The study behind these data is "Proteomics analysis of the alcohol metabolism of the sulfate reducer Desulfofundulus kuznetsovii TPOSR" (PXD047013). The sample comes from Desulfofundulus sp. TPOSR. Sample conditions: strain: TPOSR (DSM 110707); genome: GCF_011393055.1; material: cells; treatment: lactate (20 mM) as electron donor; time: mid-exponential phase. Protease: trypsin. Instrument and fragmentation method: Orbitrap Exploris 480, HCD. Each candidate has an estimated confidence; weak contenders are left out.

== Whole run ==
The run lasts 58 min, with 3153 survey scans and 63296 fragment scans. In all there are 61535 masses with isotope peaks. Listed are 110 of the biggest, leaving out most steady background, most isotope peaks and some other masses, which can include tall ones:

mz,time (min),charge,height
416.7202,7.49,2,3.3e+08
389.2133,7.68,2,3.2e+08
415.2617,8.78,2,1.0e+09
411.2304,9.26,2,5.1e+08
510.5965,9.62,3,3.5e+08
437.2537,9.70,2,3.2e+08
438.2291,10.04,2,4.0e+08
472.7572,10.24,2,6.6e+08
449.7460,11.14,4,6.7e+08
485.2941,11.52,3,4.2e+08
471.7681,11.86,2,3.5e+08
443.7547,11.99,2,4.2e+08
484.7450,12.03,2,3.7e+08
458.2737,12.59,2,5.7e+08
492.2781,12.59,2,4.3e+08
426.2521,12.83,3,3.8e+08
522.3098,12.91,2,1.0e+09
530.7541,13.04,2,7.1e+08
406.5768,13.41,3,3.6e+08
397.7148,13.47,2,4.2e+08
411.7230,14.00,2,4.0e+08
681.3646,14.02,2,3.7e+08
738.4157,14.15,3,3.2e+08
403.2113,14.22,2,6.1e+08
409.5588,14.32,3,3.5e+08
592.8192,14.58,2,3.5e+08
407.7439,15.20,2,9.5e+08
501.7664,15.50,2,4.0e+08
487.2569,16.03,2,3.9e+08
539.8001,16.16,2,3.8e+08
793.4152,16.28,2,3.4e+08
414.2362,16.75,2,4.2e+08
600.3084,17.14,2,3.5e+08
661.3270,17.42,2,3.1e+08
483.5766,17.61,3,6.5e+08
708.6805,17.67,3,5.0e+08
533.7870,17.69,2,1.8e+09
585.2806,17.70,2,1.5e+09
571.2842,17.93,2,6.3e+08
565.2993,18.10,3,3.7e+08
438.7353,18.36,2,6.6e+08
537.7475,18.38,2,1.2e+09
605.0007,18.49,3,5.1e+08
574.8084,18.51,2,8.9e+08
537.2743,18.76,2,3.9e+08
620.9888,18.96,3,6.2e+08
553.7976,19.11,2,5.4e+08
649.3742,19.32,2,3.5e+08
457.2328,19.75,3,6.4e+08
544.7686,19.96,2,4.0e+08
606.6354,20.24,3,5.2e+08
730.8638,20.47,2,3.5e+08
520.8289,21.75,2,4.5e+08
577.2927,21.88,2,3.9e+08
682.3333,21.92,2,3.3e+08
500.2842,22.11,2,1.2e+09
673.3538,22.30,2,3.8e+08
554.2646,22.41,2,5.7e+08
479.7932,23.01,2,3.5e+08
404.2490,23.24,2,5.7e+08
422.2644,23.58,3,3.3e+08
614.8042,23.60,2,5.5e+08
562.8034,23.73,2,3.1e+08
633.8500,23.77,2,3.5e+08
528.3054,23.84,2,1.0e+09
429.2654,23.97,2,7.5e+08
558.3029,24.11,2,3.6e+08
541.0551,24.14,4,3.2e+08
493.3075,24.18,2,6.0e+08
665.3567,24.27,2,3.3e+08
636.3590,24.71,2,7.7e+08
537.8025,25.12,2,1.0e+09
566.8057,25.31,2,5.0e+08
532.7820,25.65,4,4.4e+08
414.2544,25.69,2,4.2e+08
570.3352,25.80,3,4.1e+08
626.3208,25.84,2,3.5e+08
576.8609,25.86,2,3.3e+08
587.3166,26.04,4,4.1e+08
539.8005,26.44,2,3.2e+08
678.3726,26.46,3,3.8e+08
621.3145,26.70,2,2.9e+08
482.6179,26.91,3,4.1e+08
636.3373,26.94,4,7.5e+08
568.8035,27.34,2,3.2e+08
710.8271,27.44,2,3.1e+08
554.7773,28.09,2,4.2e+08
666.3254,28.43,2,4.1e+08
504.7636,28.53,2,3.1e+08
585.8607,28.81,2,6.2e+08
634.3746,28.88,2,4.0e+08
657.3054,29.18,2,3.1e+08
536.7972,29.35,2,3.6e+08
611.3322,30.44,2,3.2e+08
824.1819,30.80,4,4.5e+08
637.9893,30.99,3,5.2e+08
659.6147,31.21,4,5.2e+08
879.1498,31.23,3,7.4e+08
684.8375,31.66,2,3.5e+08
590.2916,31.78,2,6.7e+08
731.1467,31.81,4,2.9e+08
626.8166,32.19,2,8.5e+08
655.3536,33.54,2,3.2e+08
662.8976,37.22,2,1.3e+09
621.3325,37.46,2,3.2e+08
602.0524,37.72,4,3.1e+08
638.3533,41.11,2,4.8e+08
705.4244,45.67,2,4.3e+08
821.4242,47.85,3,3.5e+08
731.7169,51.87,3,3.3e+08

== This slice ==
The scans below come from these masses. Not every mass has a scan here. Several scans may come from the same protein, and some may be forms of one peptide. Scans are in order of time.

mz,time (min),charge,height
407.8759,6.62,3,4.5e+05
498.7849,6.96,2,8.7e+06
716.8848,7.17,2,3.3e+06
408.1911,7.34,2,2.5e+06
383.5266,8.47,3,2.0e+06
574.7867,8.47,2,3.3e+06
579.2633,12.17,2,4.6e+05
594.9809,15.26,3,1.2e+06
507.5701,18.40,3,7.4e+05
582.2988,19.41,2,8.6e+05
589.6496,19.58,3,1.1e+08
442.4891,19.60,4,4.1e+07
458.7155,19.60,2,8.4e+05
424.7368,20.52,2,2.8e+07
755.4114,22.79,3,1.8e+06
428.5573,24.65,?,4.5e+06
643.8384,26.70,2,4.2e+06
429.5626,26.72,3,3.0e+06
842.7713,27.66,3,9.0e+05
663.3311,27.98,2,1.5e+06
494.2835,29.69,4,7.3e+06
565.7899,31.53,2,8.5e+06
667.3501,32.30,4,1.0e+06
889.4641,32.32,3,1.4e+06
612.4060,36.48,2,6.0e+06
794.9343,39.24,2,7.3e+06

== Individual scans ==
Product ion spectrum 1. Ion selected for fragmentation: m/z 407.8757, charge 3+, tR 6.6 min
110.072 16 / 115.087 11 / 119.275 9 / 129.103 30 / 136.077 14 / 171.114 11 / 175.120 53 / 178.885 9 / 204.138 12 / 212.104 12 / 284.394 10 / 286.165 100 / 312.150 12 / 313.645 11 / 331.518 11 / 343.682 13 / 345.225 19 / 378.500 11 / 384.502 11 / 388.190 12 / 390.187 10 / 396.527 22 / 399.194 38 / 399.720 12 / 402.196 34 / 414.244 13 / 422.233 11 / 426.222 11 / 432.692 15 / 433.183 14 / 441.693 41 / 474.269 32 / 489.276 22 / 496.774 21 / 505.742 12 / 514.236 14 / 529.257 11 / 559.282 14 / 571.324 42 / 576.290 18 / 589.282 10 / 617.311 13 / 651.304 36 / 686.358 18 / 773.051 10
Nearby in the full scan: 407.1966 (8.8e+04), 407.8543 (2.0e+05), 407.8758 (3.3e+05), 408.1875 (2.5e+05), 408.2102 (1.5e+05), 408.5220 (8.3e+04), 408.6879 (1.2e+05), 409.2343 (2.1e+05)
Plausible peptides:
1. NDQRHPEAVR, 98%
Protein: Ribonuclease VapC (vapC, A0A1M6AFF5, Desulfofundulus thermosubterraneus)
Fragment annotation:
y1	175.120
y3	345.225
y4	474.269
y5	571.324
y5++	286.165
y8++	496.774
y8+++	331.518
b4	514.236
b5	651.304
p-NH3+++	402.196
int AV	171.114
imm H	110.072

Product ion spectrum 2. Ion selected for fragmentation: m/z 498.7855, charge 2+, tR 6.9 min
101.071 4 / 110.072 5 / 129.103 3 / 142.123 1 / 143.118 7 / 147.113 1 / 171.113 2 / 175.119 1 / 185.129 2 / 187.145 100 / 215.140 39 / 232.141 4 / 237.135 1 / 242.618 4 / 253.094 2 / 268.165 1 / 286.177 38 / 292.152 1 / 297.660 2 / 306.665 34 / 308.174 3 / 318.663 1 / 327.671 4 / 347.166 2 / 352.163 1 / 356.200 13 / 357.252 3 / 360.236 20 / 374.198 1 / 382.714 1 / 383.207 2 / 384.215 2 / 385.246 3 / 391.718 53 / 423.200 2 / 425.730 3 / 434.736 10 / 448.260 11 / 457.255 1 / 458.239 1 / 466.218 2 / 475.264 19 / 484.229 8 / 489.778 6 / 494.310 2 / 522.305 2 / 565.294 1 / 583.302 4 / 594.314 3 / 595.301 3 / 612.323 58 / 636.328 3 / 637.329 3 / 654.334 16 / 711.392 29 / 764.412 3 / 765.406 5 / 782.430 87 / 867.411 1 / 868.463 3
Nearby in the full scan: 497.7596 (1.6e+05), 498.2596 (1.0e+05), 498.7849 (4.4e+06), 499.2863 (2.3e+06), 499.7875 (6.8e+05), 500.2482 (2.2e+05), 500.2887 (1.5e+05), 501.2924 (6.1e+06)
Plausible peptides:
1. TLAVHDGRK, 50%
2. TIAVHDGRK, 50%
I/L variants: identical fragment masses.
Protein: Small ribosomal subunit protein uS19 (rpsS, A0A1M6G877, Desulfofundulus thermosubterraneus)
Fragment annotation for the first candidate:
y1	147.113
y3	360.236
y4	475.264
y5	612.323
y5++	306.665
y6	711.392
y6++	356.200
y7	782.430
y7++	391.718
y8++	448.260
b2	215.140
b3	286.177
b4	385.246
b5	522.305
b6	637.329
b8++	425.730
y1-H2O	129.103
y4-H2O	457.255
y4-NH3	458.239
y5-H2O	594.314
y5-NH3	595.301
y5-H2O++	297.660
y7-H2O	764.412
y7-NH3	765.406
y7-H2O++	382.714
y7-NH3++	383.207
b3-H2O	268.165
a2	187.145
a4	357.252
a5	494.310
p-H2O++	489.778
int AV-CO	143.118
int AV	171.113
int LA	185.129
int VH	237.135
int HD	253.094
int AVH	308.174
int VHD	352.163
int AVHD	423.200
int HDGR	466.218
imm H	110.072

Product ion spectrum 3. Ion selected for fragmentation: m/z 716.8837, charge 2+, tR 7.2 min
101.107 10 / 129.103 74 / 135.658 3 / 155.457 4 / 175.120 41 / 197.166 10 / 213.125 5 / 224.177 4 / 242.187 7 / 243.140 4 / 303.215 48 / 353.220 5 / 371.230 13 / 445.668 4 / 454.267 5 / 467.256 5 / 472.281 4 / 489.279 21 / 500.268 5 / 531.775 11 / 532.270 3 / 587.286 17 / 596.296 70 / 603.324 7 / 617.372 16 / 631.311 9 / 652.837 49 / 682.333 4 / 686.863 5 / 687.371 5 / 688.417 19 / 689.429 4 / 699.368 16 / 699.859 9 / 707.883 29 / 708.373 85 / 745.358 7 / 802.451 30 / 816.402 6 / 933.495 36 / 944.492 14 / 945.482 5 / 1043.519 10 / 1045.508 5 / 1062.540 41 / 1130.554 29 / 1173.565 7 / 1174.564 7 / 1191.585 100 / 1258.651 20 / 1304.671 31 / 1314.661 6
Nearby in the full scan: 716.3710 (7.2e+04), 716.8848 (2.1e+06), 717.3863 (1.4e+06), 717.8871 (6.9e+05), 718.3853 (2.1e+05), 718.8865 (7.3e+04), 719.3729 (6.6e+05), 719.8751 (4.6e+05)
Plausible peptides:
1. KIEEMNAKGEKR, 99%
Protein: Small ribosomal subunit protein uS19 (rpsS, A0A1M6G877, Desulfofundulus thermosubterraneus)
Fragment annotation:
y1	175.120
y2	303.215
y4	489.279
y5	617.372
y6	688.417
y7	802.451
y8	933.495
y8++	467.256
y9	1062.540
y9++	531.775
y10	1191.585
y10++	596.296
y11	1304.671
y11++	652.837
b2	242.187
b3	371.230
b4	500.268
b5	631.311
b6	745.358
b7	816.402
b8	944.492
b10	1130.554
b11	1258.651
y9-NH3	1045.508
y10-H2O	1173.565
y10-NH3	1174.564
y10-H2O++	587.286
b2-H2O	224.177
b3-H2O	353.220
a1	101.107
a4	472.281
a5	603.324
p-H2O++	707.883
p-NH3++	708.373

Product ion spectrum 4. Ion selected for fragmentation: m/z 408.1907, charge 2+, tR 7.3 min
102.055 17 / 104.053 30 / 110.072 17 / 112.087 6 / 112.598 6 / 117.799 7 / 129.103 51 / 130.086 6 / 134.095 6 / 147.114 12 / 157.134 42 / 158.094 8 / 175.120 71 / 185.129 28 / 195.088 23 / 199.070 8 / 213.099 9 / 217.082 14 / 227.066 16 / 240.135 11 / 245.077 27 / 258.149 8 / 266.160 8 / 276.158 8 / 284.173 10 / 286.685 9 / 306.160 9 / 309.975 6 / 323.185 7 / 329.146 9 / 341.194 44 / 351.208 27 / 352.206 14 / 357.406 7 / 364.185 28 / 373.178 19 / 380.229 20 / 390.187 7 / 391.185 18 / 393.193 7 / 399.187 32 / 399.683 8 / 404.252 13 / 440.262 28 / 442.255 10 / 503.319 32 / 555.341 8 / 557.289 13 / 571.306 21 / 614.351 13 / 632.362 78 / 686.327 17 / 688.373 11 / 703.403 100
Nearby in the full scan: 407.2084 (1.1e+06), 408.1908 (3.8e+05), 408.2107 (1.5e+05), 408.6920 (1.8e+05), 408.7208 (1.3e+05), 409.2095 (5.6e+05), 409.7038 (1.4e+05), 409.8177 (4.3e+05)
Plausible peptides:
1. EDMVGHK, 99%
Protein: Small ribosomal subunit protein uS19 (rpsS, A0A1M6G877, Desulfofundulus thermosubterraneus)
Fragment annotation:
y1	147.114
y2	284.173
y3	341.194
y4	440.262
y5	571.306
y6	686.327
b2	245.077
y1-H2O	129.103
y1-NH3	130.086
y2-H2O	266.160
y3-H2O	323.185
b2-H2O	227.066
a1	102.055
a2	217.082
p-H2O++	399.187
p-NH3++	399.683
imm M	104.053
imm H	110.072

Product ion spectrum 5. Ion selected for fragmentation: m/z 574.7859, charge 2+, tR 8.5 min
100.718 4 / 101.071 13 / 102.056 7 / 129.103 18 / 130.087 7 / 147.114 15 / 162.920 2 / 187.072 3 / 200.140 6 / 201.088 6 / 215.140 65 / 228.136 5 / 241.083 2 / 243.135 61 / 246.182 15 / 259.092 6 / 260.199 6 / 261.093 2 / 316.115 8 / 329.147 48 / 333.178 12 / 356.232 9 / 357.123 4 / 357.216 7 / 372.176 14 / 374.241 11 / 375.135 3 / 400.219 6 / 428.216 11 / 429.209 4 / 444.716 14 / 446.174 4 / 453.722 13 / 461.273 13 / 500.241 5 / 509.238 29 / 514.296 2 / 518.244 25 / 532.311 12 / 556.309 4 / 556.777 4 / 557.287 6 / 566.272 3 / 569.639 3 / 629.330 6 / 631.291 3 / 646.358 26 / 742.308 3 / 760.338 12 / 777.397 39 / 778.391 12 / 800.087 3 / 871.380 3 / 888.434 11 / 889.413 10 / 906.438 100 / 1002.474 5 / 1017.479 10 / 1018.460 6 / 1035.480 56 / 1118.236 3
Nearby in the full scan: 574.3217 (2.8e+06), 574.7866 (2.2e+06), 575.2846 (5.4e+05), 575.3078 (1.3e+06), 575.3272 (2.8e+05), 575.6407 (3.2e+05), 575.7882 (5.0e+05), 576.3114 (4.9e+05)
Plausible peptides:
1. IEEMNAKGEK, 99%
Protein: Small ribosomal subunit protein uS19 (rpsS, A0A1M6G877, Desulfofundulus thermosubterraneus)
Fragment annotation:
y1	147.114
y3	333.178
y4	461.273
y5	532.311
y6	646.358
y7	777.397
y8	906.438
y8++	453.722
y9	1035.480
y9++	518.244
b2	243.135
b3	372.176
y1-H2O	129.103
y1-NH3	130.087
y5-H2O	514.296
y6-NH3	629.330
y8-H2O	888.434
y8-NH3	889.413
y8-H2O++	444.716
y9-H2O	1017.479
y9-NH3	1018.460
y9-H2O++	509.238
a2	215.140
p-NH3++	566.272
int GE	187.072
int AK	200.140
int EE-H2O	241.083
int EE	259.092
int EM	261.093
int EMN-H2O	357.123
int EMN	375.135
int EMNA	446.174
imm E	102.056

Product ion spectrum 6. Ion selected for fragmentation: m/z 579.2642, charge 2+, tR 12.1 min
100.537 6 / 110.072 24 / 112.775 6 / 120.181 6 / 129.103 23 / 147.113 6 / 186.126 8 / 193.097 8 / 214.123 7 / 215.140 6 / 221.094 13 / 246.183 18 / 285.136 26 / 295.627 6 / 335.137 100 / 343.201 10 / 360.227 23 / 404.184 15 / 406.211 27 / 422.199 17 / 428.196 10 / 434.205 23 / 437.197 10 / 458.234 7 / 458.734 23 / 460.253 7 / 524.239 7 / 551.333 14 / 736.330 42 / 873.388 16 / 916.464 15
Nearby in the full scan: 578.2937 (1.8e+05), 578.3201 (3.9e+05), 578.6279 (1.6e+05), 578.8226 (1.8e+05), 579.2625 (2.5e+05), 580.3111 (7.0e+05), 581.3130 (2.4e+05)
Plausible peptides:
1. FHHPDDFSR, 70%
Protein: Acetoin utilization protein AcuA (SAMN02745219_02947, A0A1M6KQP6, Desulfofundulus thermosubterraneus), if the peptide is right
Fragment annotation:
y6	736.330
y7	873.388
y7++	437.197
b2	285.136
b3	422.199
y7-H2O++	428.196
b3-H2O	404.184
imm H	110.072

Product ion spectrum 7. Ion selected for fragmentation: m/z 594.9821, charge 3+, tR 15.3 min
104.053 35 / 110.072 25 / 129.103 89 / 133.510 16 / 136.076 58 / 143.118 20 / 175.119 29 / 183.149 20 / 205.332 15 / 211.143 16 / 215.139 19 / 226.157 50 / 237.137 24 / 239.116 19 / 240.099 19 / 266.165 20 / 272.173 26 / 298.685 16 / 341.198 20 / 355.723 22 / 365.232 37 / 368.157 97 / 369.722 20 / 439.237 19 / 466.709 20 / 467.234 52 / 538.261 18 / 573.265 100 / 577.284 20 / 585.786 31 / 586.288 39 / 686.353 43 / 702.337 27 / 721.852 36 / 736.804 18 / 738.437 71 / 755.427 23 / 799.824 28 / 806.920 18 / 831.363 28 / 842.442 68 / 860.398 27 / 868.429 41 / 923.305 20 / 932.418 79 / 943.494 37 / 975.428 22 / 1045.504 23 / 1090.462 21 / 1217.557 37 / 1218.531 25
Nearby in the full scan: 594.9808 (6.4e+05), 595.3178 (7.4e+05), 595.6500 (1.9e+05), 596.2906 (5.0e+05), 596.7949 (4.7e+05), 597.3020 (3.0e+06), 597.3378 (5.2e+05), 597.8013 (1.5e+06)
Plausible peptides:
1. KHVPIYITEDM(ox)VGHK, 99%
Protein: Small ribosomal subunit protein uS19 (rpsS, A0A1M6G877, Desulfofundulus thermosubterraneus)
Fragment annotation:
y3	341.198
y6	702.337
y7	831.363
y8	932.418
y8++	466.709
y9	1045.504
b2	266.165
b3	365.232
b6	738.437
b6++	369.722
y1-H2O	129.103
y8-CH4SO	868.429
imm M	104.053
imm H	110.072
imm Y	136.076

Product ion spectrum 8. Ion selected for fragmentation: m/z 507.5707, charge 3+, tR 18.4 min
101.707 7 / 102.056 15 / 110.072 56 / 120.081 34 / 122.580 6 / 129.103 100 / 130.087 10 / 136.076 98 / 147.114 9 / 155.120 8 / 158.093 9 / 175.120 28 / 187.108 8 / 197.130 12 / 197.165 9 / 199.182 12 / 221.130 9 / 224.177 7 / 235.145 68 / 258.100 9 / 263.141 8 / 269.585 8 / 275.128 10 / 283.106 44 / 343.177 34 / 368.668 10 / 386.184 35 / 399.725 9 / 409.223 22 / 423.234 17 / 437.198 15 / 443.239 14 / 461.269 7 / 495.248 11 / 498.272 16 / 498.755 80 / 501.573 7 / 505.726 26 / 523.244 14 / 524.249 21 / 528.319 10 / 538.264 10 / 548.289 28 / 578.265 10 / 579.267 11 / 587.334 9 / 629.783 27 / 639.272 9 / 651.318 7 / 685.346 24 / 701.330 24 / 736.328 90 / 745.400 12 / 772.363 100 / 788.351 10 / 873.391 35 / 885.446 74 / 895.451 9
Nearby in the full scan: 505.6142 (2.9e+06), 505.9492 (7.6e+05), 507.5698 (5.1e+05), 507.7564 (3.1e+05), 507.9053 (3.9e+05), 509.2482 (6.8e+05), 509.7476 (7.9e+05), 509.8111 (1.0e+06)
Plausible peptides:
1. YVTFHHPDDFSR, 99%
Protein: Acetoin utilization protein AcuA (SAMN02745219_02947, A0A1M6KQP6, Desulfofundulus thermosubterraneus)
Fragment annotation:
y1	175.120
y3	409.223
y4	524.249
y5	639.272
y6	736.328
y6++	368.668
y7	873.391
y7++	437.198
y8++	505.726
y9++	579.267
y10++	629.783
b2	263.141
y1-NH3	158.093
a2	235.145
p-H2O+++	501.573
int HH	275.128
int TFH	386.184
int TFHH	523.244
imm H	110.072
imm F	120.081
imm Y	136.076

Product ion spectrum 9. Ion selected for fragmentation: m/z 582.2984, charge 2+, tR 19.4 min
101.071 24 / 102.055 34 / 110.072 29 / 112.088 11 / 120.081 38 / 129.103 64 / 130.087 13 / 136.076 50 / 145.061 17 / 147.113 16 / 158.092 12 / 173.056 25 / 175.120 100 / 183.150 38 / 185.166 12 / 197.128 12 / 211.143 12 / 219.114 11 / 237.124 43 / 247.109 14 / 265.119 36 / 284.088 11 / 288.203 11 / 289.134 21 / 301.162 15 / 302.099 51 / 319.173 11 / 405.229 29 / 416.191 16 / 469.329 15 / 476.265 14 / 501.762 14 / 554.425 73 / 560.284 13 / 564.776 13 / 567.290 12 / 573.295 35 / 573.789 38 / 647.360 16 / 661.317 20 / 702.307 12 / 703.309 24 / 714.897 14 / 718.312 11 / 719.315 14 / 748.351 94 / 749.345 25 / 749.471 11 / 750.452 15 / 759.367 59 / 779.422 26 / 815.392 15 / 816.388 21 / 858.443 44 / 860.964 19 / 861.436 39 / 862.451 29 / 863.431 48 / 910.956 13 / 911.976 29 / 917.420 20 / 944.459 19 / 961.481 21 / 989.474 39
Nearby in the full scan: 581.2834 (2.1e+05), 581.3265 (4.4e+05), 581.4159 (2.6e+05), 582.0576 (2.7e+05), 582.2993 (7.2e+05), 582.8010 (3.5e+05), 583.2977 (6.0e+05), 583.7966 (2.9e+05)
Plausible peptides:
1. SGRDTLEVMR, 99%
Protein: Uncharacterized protein (SAMN02745219_02174, A0A1M6I145, Desulfofundulus thermosubterraneus)
Fragment annotation:
y1	175.120
y3	405.229
y5	647.360
y7	863.431
b2	145.061
b3	301.162
b4	416.191
b7	759.367
b8	858.443
b9	989.474
y1-NH3	158.092
y2-NH3	289.134
y8-NH3++	501.762
a9	961.481
p-H2O++	573.295
p-NH3++	573.789
imm E	102.055
imm R-NH3	112.088

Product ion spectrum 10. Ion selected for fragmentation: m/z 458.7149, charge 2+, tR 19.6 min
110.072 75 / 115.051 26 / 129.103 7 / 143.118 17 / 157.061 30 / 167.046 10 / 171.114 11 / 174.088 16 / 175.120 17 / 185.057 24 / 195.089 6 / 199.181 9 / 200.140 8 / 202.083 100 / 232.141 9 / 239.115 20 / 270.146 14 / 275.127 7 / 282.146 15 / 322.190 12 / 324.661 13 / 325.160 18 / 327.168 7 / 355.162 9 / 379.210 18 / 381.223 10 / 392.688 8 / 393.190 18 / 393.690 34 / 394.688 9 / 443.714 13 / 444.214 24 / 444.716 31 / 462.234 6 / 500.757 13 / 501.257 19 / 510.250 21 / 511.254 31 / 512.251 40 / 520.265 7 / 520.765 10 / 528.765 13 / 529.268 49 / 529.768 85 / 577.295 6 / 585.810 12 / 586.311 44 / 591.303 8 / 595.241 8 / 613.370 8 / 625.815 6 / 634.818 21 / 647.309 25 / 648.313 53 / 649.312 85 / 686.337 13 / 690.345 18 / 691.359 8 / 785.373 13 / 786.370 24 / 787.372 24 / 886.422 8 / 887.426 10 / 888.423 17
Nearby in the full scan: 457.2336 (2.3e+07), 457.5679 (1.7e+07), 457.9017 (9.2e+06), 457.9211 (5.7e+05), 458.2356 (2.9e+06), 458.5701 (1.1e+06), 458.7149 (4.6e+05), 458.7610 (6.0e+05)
Plausible peptides:
1. TEDMVGHK, 25%
Protein: Small ribosomal subunit protein uS19 (rpsS, A0A1M6G877, Desulfofundulus thermosubterraneus), if the peptide is right
Fragment annotation:
y6	686.337
y1-H2O	129.103
imm H	110.072

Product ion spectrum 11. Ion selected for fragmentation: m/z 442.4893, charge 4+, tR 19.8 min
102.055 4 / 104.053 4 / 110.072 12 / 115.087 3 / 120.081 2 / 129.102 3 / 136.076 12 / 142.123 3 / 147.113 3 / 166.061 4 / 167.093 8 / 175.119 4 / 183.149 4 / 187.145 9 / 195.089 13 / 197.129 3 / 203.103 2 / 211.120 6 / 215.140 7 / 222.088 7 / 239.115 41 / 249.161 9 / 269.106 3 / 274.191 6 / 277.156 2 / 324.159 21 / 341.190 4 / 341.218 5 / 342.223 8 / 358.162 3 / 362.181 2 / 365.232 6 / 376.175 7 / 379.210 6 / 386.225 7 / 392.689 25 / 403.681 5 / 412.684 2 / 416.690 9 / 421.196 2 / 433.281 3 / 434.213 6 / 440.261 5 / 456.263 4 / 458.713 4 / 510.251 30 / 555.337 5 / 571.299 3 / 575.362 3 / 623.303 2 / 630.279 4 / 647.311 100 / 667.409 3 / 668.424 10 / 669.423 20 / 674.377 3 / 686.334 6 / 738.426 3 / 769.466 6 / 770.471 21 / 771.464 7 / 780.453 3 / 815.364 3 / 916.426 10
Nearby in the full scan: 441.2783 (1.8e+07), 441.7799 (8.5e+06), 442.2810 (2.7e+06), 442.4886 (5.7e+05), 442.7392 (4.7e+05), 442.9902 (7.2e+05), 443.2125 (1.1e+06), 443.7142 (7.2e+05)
Relative to scan 7, the neutral mass is about 16.00 Da lighter. Recurring here: that scan's b3, b6 and y3. Moved by the same mass, divided by the ion's charge: that scan's y6 to 686.334, y7 to 815.364, y8 to 916.426, y8++ to 458.713.
Plausible peptides:
1. KHVPIYITEDMVGHK, 90%
Protein: Small ribosomal subunit protein uS19 (rpsS, A0A1M6G877, Desulfofundulus thermosubterraneus)
Fragment annotation:
y1	147.113
y3	341.190
y4	440.261
y5	571.299
y6	686.334
y7	815.364
y8	916.426
y8++	458.713
b3	365.232
b5	575.362
b6	738.426
y1-H2O	129.102
imm E	102.055
imm M	104.053
imm H	110.072
imm Y	136.076

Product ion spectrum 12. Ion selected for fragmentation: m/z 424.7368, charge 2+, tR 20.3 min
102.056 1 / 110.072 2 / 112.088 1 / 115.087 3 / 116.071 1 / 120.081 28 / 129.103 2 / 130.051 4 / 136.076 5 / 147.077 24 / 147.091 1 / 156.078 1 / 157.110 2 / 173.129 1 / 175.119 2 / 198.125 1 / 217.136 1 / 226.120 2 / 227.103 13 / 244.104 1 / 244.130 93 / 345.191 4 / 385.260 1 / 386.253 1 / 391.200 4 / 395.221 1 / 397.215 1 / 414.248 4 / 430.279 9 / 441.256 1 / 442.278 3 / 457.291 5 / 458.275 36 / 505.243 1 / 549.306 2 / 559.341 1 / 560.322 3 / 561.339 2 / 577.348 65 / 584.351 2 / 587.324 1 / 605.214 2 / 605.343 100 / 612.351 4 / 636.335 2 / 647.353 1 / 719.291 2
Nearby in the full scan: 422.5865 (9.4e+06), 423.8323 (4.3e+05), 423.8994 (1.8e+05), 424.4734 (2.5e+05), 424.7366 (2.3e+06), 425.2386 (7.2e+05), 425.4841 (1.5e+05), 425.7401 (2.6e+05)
Plausible peptides:
1. RSTIFPQ, 70%
2. RTSIFPQ, 10%
The peaks leave doubt about the order of one residue pair.
Protein: Small ribosomal subunit protein uS19 (rpsS, A0A1M6G877, Desulfofundulus thermosubterraneus), if the peptide is right
Fragment annotation for the first candidate:
y1	147.077
y2	244.130
y3	391.200
b3	345.191
b4	458.275
b5	605.343
y1-NH3	130.051
y2-H2O	226.120
y2-NH3	227.103
a4	430.279
a5	577.348
imm R-NH3	112.088
imm F	120.081

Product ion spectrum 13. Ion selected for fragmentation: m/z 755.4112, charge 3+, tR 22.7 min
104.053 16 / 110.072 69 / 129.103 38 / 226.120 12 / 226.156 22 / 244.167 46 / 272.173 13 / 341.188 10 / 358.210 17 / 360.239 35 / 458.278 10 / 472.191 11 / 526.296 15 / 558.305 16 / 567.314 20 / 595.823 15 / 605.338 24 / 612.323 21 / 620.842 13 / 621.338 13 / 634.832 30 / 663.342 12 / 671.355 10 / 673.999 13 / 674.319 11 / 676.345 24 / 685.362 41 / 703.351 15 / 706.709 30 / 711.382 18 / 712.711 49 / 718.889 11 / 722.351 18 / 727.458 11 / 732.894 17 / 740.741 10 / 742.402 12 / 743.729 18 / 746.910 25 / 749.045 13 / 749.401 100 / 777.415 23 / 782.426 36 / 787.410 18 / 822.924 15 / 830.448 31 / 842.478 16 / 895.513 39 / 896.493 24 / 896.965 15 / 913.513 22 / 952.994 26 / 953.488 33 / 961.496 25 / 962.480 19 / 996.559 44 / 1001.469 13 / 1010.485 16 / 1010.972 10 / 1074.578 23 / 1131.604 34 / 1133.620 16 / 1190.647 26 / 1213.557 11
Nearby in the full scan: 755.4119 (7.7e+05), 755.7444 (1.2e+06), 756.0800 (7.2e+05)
Plausible peptides:
1. RSTIFPQMIGHTLAVHDGRK, 50%
2. RSTIFPQMIGHTIAVHDGRK, 50%
I/L variants: identical fragment masses.
Protein: Small ribosomal subunit protein uS19 (rpsS, A0A1M6G877, Desulfofundulus thermosubterraneus)
Fragment annotation for the first candidate:
y3	360.239
y5	612.323
y6	711.382
y7	782.426
y8	895.513
y9	996.559
y10	1133.620
y10++	567.314
y11	1190.647
y11++	595.823
b4	458.278
b5	605.338
b7	830.448
b8	961.496
b9	1074.578
b10	1131.604
b11++	634.832
b12++	685.362
b14++	777.415
b17++	952.994
y1-H2O	129.103
y10-H2O++	558.305
b12-H2O++	676.345
b13-H2O++	732.894
p-H2O+++	749.401
int PQ	226.120
int IFP	358.210
imm M	104.053
imm H	110.072
b17++ iso1	953.488

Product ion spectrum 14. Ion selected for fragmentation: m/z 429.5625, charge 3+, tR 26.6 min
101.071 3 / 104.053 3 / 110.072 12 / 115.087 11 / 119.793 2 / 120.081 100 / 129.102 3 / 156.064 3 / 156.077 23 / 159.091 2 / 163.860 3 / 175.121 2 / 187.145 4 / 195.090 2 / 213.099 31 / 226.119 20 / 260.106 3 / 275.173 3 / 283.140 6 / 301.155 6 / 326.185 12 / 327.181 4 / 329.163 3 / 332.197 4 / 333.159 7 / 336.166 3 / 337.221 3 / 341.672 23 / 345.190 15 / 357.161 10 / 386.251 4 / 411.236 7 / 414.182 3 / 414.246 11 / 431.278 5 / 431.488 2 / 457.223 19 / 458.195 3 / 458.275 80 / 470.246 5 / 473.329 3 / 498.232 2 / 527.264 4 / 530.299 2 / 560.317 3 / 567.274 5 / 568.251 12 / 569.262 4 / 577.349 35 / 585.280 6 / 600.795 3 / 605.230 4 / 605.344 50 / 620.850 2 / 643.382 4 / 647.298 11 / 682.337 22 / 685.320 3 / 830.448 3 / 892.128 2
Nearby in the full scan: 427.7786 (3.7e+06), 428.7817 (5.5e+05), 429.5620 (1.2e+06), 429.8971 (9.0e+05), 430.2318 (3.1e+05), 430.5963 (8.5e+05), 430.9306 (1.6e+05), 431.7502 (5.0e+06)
Plausible peptides:
1. RSTIFPQMIGH, 99%
Protein: Small ribosomal subunit protein uS19 (rpsS, A0A1M6G877, Desulfofundulus thermosubterraneus)
Fragment annotation:
y1	156.077
y2	213.099
y3	326.185
y4	457.223
y5	585.280
y6	682.337
y6++	341.672
b3	345.190
b4	458.275
b5	605.344
y2-H2O	195.090
y6-NH3++	333.159
b3-H2O	327.181
a5	577.349
int PQ	226.119
int QM	260.106
int PQM	357.161
int PQMI	470.246
int PQMIG	527.264
imm Q	101.071
imm M	104.053
imm H	110.072
imm F	120.081

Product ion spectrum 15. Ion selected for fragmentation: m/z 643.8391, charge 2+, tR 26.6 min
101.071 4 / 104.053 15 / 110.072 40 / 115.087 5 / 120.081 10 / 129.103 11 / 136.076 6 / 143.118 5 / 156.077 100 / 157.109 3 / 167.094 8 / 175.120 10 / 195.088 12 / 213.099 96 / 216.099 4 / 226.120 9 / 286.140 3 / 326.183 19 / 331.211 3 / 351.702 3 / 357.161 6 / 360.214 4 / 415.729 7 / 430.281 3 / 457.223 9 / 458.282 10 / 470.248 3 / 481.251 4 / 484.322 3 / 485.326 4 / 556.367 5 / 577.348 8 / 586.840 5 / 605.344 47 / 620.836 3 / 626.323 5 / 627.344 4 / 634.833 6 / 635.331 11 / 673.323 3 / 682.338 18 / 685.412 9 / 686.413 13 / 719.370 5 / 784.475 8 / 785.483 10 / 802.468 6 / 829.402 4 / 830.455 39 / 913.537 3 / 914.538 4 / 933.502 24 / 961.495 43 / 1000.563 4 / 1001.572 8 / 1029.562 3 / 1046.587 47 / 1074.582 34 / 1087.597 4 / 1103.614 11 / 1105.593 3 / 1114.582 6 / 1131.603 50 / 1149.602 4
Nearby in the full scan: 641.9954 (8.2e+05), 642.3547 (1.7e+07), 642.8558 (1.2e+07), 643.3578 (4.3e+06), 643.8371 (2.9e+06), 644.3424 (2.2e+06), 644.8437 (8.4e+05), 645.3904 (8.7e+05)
The same neutral mass as scan 14, at another charge and at about the same time. Recurring here: that scan's b5, y1, y2, y3, y4 and y6.
Plausible peptides:
1. RSTIFPQMIGH, 99%
Protein: Small ribosomal subunit protein uS19 (rpsS, A0A1M6G877, Desulfofundulus thermosubterraneus)
Fragment annotation:
y1	156.077
y2	213.099
y3	326.183
y4	457.223
y6	682.338
y7	829.402
b5	605.344
b6++	351.702
b7	830.455
b7++	415.729
b8	961.495
b8++	481.251
b9	1074.582
b10	1131.603
y2-H2O	195.088
b10-NH3	1114.582
a5	577.348
a8	933.502
a9	1046.587
a10	1103.614
p-H2O++	634.833
p-NH3++	635.331
int PQ	226.120
int PQM	357.161
int PQMI	470.248
imm Q	101.071
imm M	104.053
imm H	110.072
imm F	120.081

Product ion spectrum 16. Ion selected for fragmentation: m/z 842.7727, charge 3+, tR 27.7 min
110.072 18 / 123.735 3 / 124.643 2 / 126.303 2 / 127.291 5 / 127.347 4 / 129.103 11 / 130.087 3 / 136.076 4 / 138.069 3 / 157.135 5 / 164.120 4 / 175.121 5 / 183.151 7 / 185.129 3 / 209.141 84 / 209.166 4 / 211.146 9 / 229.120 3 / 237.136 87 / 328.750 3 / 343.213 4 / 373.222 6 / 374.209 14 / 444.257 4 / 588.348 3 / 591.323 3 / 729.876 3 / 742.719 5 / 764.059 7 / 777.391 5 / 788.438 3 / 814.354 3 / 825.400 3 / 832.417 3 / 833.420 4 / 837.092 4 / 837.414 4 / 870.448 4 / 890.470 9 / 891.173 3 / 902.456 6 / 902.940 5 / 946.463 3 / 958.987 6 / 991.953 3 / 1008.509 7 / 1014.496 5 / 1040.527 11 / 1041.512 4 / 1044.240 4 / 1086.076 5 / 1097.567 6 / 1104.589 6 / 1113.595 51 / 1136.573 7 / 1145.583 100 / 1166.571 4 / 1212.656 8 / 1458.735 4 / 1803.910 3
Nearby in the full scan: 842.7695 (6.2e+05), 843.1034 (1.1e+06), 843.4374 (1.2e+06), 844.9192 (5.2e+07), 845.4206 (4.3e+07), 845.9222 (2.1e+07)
Plausible peptides:
1. HVPIYITEDM(ox)VGHKLGEFAPTR, 99%
Protein: Small ribosomal subunit protein uS19 (rpsS, A0A1M6G877, Desulfofundulus thermosubterraneus)
Fragment annotation:
y1	175.121
y3	373.222
y4	444.257
y5	591.323
y7	777.391
y8	890.470
y11	1212.656
y13	1458.735
y13++	729.876
y16++	902.456
y17++	958.987
y18++	1040.527
y20++	1145.583
y20+++	764.059
b2	237.136
y16-CH4SO++	870.448
y20-H2O++	1136.573
a2	209.141
p-NH3+++	837.092
int PI-CO	183.151
int PI	211.146
int PIY	374.209
imm H	110.072
imm Y	136.076

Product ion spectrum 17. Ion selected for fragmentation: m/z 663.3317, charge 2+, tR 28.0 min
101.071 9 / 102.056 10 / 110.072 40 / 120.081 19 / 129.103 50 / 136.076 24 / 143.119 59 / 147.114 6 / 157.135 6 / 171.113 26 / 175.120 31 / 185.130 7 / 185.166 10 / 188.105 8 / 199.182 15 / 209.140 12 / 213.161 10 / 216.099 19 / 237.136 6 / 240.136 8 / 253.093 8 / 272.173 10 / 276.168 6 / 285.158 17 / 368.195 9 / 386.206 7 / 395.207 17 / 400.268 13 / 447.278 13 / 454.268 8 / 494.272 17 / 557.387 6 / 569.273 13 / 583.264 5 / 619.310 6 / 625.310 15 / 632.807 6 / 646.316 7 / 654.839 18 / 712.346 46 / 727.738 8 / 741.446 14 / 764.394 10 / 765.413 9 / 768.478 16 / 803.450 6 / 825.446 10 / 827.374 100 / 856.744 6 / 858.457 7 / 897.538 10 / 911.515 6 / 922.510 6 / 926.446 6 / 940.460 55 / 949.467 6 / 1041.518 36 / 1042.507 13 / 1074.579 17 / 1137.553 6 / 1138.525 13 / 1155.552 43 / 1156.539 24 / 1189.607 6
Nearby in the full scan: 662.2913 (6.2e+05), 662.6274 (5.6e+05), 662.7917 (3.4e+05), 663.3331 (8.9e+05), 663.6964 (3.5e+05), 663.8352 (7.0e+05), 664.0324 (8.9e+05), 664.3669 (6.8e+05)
Plausible peptides:
1. AVNTLDSMVGYR, 99%
Protein: Cobalamin biosynthesis protein CobD (cobD, A0A6N7IRU7, Desulfofundulus thermobenzoicus)
Fragment annotation:
y1	175.120
y3	395.207
y4	494.272
y5	625.310
y6	712.346
y7	827.374
y8	940.460
y9	1041.518
y10	1155.552
b2	171.113
b3	285.158
b4	386.206
y10-H2O	1137.553
y10-NH3	1138.525
y10-H2O++	569.273
y11-NH3++	619.310
b4-H2O	368.195
a2	143.119
int NT-CO	188.105
int NT	216.099
imm Y	136.076

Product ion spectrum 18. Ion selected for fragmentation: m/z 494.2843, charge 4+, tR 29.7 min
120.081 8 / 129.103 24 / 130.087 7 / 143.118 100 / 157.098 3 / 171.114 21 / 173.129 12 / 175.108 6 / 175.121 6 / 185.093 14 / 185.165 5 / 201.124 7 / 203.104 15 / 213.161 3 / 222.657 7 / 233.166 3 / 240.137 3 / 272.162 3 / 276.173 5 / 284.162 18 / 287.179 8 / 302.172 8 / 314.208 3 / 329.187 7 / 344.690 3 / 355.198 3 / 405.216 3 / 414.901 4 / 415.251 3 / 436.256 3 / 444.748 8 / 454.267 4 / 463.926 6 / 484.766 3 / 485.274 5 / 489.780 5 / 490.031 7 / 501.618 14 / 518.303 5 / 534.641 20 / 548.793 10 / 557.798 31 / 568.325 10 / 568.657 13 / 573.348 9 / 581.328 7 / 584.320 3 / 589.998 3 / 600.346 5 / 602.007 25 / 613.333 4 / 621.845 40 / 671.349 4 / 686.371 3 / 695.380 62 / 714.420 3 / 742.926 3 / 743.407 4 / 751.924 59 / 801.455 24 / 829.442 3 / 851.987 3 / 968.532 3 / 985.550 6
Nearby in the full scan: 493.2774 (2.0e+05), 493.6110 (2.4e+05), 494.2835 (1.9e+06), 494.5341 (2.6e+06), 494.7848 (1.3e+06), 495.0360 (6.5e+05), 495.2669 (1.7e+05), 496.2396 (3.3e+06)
Plausible peptides: no peptide assigned

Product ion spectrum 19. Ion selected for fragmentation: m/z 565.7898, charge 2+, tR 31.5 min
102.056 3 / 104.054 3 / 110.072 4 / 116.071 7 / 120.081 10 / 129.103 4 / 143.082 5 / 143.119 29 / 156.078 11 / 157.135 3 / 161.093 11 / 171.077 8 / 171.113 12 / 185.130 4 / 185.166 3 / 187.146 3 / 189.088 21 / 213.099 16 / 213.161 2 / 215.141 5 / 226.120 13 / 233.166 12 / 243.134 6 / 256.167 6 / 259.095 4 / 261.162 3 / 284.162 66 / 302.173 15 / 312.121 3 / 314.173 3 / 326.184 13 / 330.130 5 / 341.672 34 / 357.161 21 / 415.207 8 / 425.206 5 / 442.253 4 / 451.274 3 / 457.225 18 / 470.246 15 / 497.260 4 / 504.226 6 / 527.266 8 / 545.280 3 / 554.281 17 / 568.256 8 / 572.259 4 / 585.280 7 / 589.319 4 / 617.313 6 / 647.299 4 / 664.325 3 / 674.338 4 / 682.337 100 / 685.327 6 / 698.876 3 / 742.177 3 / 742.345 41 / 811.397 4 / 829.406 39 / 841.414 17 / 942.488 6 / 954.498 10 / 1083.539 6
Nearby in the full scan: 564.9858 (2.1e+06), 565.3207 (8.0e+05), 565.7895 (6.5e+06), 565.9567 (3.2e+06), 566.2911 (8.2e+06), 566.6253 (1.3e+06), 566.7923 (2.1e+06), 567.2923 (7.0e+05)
Compared with scan 15, the neutral mass is about 156.10 Da lighter. The peaks in common include scan 15's y1, y2, y3, y4, y6 and y7.
Plausible peptides:
1. STIFPQMIGH, 99%
Protein: Small ribosomal subunit protein uS19 (rpsS, A0A1M6G877, Desulfofundulus thermosubterraneus)
Fragment annotation:
y1	156.078
y2	213.099
y3	326.184
y4	457.225
y5	585.280
y6	682.337
y6++	341.672
y7	829.406
y7++	415.207
y8	942.488
b2	189.088
b3	302.173
y5-NH3	568.256
b2-H2O	171.077
b3-H2O	284.162
a2	161.093
int IG-CO	143.119
int IG	171.113
int TI-CO	187.146
int TI	215.141
int PQ	226.120
int IF-CO	233.166
int IF	261.162
int PQM	357.161
int PQMI	470.246
int FPQM	504.226
int PQMIG	527.266
imm M	104.054
imm H	110.072
imm F	120.081

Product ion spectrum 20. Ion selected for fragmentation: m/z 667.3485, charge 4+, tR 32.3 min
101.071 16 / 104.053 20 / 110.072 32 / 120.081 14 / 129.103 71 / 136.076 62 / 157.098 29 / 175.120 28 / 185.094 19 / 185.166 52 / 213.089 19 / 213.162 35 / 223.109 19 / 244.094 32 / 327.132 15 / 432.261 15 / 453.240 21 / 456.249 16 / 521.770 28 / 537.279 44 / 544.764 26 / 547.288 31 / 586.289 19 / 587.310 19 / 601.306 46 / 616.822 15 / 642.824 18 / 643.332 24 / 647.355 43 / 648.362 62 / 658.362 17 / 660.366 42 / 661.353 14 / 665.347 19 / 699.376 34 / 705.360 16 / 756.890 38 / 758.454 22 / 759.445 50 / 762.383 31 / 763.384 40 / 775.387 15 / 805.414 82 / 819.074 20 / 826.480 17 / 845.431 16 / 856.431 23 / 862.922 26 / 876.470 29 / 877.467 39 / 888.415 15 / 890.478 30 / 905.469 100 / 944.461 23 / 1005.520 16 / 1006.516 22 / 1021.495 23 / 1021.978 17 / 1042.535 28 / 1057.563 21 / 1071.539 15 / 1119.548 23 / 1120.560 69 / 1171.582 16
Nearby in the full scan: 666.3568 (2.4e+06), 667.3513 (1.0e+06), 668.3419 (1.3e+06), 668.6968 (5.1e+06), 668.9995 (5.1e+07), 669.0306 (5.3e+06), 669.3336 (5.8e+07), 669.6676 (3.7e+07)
Plausible peptides:
1. VGLQKVTTDDPDILEHPANVFMAR, 99%
Protein: Acetoin utilization protein AcuA (SAMN02745219_02947, A0A1M6KQP6, Desulfofundulus thermosubterraneus)
Fragment annotation:
y1	175.120
y8	905.469
y8++	453.240
y9	1042.535
y9++	521.770
y10	1171.582
y10++	586.289
y11++	642.824
y12++	699.376
y13++	756.890
y14++	805.414
y14+++	537.279
y15++	862.922
y18++	1021.495
y23+++	856.431
b2	157.098
b10	1057.563
a2	129.103
int PDILEH	705.360
imm Q	101.071
imm M	104.053
imm H	110.072
imm F	120.081
y11++ iso1	643.332

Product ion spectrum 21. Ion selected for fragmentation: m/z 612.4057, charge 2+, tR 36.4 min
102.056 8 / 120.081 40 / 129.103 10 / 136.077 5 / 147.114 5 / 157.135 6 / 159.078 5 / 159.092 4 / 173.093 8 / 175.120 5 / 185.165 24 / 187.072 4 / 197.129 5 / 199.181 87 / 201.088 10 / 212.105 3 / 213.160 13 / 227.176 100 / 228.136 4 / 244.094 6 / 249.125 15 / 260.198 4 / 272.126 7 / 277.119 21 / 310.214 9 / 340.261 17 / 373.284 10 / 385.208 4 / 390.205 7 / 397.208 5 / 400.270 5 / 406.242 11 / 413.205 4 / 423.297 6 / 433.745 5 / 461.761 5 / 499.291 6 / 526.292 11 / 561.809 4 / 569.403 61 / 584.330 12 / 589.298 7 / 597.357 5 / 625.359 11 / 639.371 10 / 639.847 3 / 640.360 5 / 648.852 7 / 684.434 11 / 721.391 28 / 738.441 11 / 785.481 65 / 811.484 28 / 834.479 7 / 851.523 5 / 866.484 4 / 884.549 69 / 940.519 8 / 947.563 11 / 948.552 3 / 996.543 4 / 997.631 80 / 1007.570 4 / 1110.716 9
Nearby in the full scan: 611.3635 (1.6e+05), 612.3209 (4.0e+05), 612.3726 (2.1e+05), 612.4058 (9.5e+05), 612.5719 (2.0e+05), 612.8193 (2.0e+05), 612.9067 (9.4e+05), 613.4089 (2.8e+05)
Plausible peptides:
1. ILLVTDPVLLK, 99%
Protein: Alcohol dehydrogenase, class IV (SAMN02745219_01651, A0A1M6G6R9, Desulfofundulus thermosubterraneus)
Fragment annotation:
y1	147.114
y2	260.198
y3	373.284
y5	569.403
y6	684.434
y7	785.481
y8	884.549
y9	997.631
y10	1110.716
b2	227.176
b3	340.261
b8	851.523
y1-H2O	129.103
a2	199.181
int LV-CO	185.165
int PV	197.129
int LV	213.160
int PVL	310.214
int VTDP	413.205
int PVLL	423.297
Probably co-isolated: AEAINFDQIFEGAVEPGKEPKR [z=4] - y1 175.120, b2 201.088, b3 272.126, b4 385.208, y3 400.270, y7 811.484, y8 940.519

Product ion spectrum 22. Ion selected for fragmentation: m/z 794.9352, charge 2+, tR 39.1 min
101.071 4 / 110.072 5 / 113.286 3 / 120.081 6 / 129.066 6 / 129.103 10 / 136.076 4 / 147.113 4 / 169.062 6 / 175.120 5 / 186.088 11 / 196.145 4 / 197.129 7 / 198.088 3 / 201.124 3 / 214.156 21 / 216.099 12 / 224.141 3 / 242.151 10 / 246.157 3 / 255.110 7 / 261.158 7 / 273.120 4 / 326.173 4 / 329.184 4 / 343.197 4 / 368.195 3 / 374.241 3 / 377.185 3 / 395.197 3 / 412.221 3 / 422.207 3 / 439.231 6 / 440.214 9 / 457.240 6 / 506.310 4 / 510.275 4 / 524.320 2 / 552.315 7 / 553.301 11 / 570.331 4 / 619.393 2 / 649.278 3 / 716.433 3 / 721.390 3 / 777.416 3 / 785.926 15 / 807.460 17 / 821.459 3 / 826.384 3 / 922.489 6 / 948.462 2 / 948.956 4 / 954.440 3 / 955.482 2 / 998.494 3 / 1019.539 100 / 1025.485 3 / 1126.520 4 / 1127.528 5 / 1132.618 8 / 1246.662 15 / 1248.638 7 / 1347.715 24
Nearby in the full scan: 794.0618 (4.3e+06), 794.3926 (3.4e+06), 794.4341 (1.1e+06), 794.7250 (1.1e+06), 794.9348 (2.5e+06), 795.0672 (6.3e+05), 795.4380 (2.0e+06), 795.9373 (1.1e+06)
Plausible peptides:
1. QITNLPDGMIFIAR, 99%
Protein: Acetoin utilization protein AcuA (SAMN02745219_02947, A0A1M6KQP6, Desulfofundulus thermosubterraneus)
Fragment annotation:
y1	175.120
y2	246.157
y4	506.310
y5	619.393
y7	807.460
y8	922.489
y9	1019.539
y9++	510.275
y10	1132.618
y11	1246.662
y12	1347.715
b2	242.151
b3	343.197
b4	457.240
b5	570.331
b2-H2O	224.141
b3-NH3	326.173
b4-H2O	439.231
b4-NH3	440.214
b5-H2O	552.315
b5-NH3	553.301
a1	101.071
a2	214.156
p-H2O++	785.926
int TN-H2O	198.088
int TN	216.099
int ITN	329.184
imm F	120.081
Probably co-isolated: VKVELFPGGTLLTAQNMYDGVK [z=3] - y1 147.113, b6 716.433, y7 826.384, y8 954.440, y10 1126.520

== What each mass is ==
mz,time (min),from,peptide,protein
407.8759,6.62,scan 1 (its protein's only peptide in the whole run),NDQRHPEAVR,vapC (rests on one peptide)
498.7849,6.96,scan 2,TLAVHDGRK (I or L uncertain),rpsS
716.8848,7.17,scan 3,KIEEMNAKGEKR,rpsS
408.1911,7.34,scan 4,EDMVGHK,rpsS
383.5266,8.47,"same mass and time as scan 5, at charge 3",IEEMNAKGEK,rpsS
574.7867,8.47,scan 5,IEEMNAKGEK,rpsS
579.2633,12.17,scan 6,FHHPDDFSR (uncertain),"Acetoin utilization protein AcuA (A0A1M6KQP6), if the peptide is right"
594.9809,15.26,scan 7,KHVPIYITEDM(ox)VGHK,rpsS
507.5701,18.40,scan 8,YVTFHHPDDFSR,Acetoin utilization protein AcuA (A0A1M6KQP6)
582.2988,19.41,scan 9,SGRDTLEVMR,Uncharacterized protein (A0A1M6I145)
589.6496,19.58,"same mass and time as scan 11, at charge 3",KHVPIYITEDMVGHK,rpsS
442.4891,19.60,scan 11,KHVPIYITEDMVGHK,rpsS
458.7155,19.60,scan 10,TEDMVGHK (only a guess),"rpsS, if the peptide is right"
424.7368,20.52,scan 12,RSTIFPQ (uncertain),"rpsS, if the peptide is right"
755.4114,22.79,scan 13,RSTIFPQMIGHTLAVHDGRK (I or L uncertain),rpsS
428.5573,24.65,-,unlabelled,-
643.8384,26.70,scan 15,RSTIFPQMIGH,rpsS
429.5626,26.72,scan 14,RSTIFPQMIGH,rpsS
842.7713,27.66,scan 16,HVPIYITEDM(ox)VGHKLGEFAPTR,rpsS
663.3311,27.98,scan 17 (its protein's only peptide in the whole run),AVNTLDSMVGYR,cobD (rests on one peptide)
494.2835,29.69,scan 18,unlabelled,-
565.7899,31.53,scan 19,STIFPQMIGH,rpsS
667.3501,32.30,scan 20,VGLQKVTTDDPDILEHPANVFMAR,Acetoin utilization protein AcuA (A0A1M6KQP6)
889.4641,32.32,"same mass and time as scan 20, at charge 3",VGLQKVTTDDPDILEHPANVFMAR,Acetoin utilization protein AcuA (A0A1M6KQP6)
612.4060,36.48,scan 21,ILLVTDPVLLK,"Alcohol dehydrogenase, class IV (A0A1M6G6R9)"
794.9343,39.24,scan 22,QITNLPDGMIFIAR,Acetoin utilization protein AcuA (A0A1M6KQP6)

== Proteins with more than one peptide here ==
- Scans 2, 3, 4, 5, 7, 11, 13, 14, 15, 16 and 19: 9 peptides of Small ribosomal subunit protein uS19 (rpsS, A0A1M6G877, Desulfofundulus thermosubterraneus). These scans cover residues 18-29 and 37-78 of its 94 residues. Scans 10 and 12 may belong here too.
- Scans 8, 20 and 22: 3 peptides of Acetoin utilization protein AcuA (SAMN02745219_02947, A0A1M6KQP6, Desulfofundulus thermosubterraneus). These scans cover residues 54-67, 75-86 and 161-184 of its 213 residues. Scan 6 may belong here too.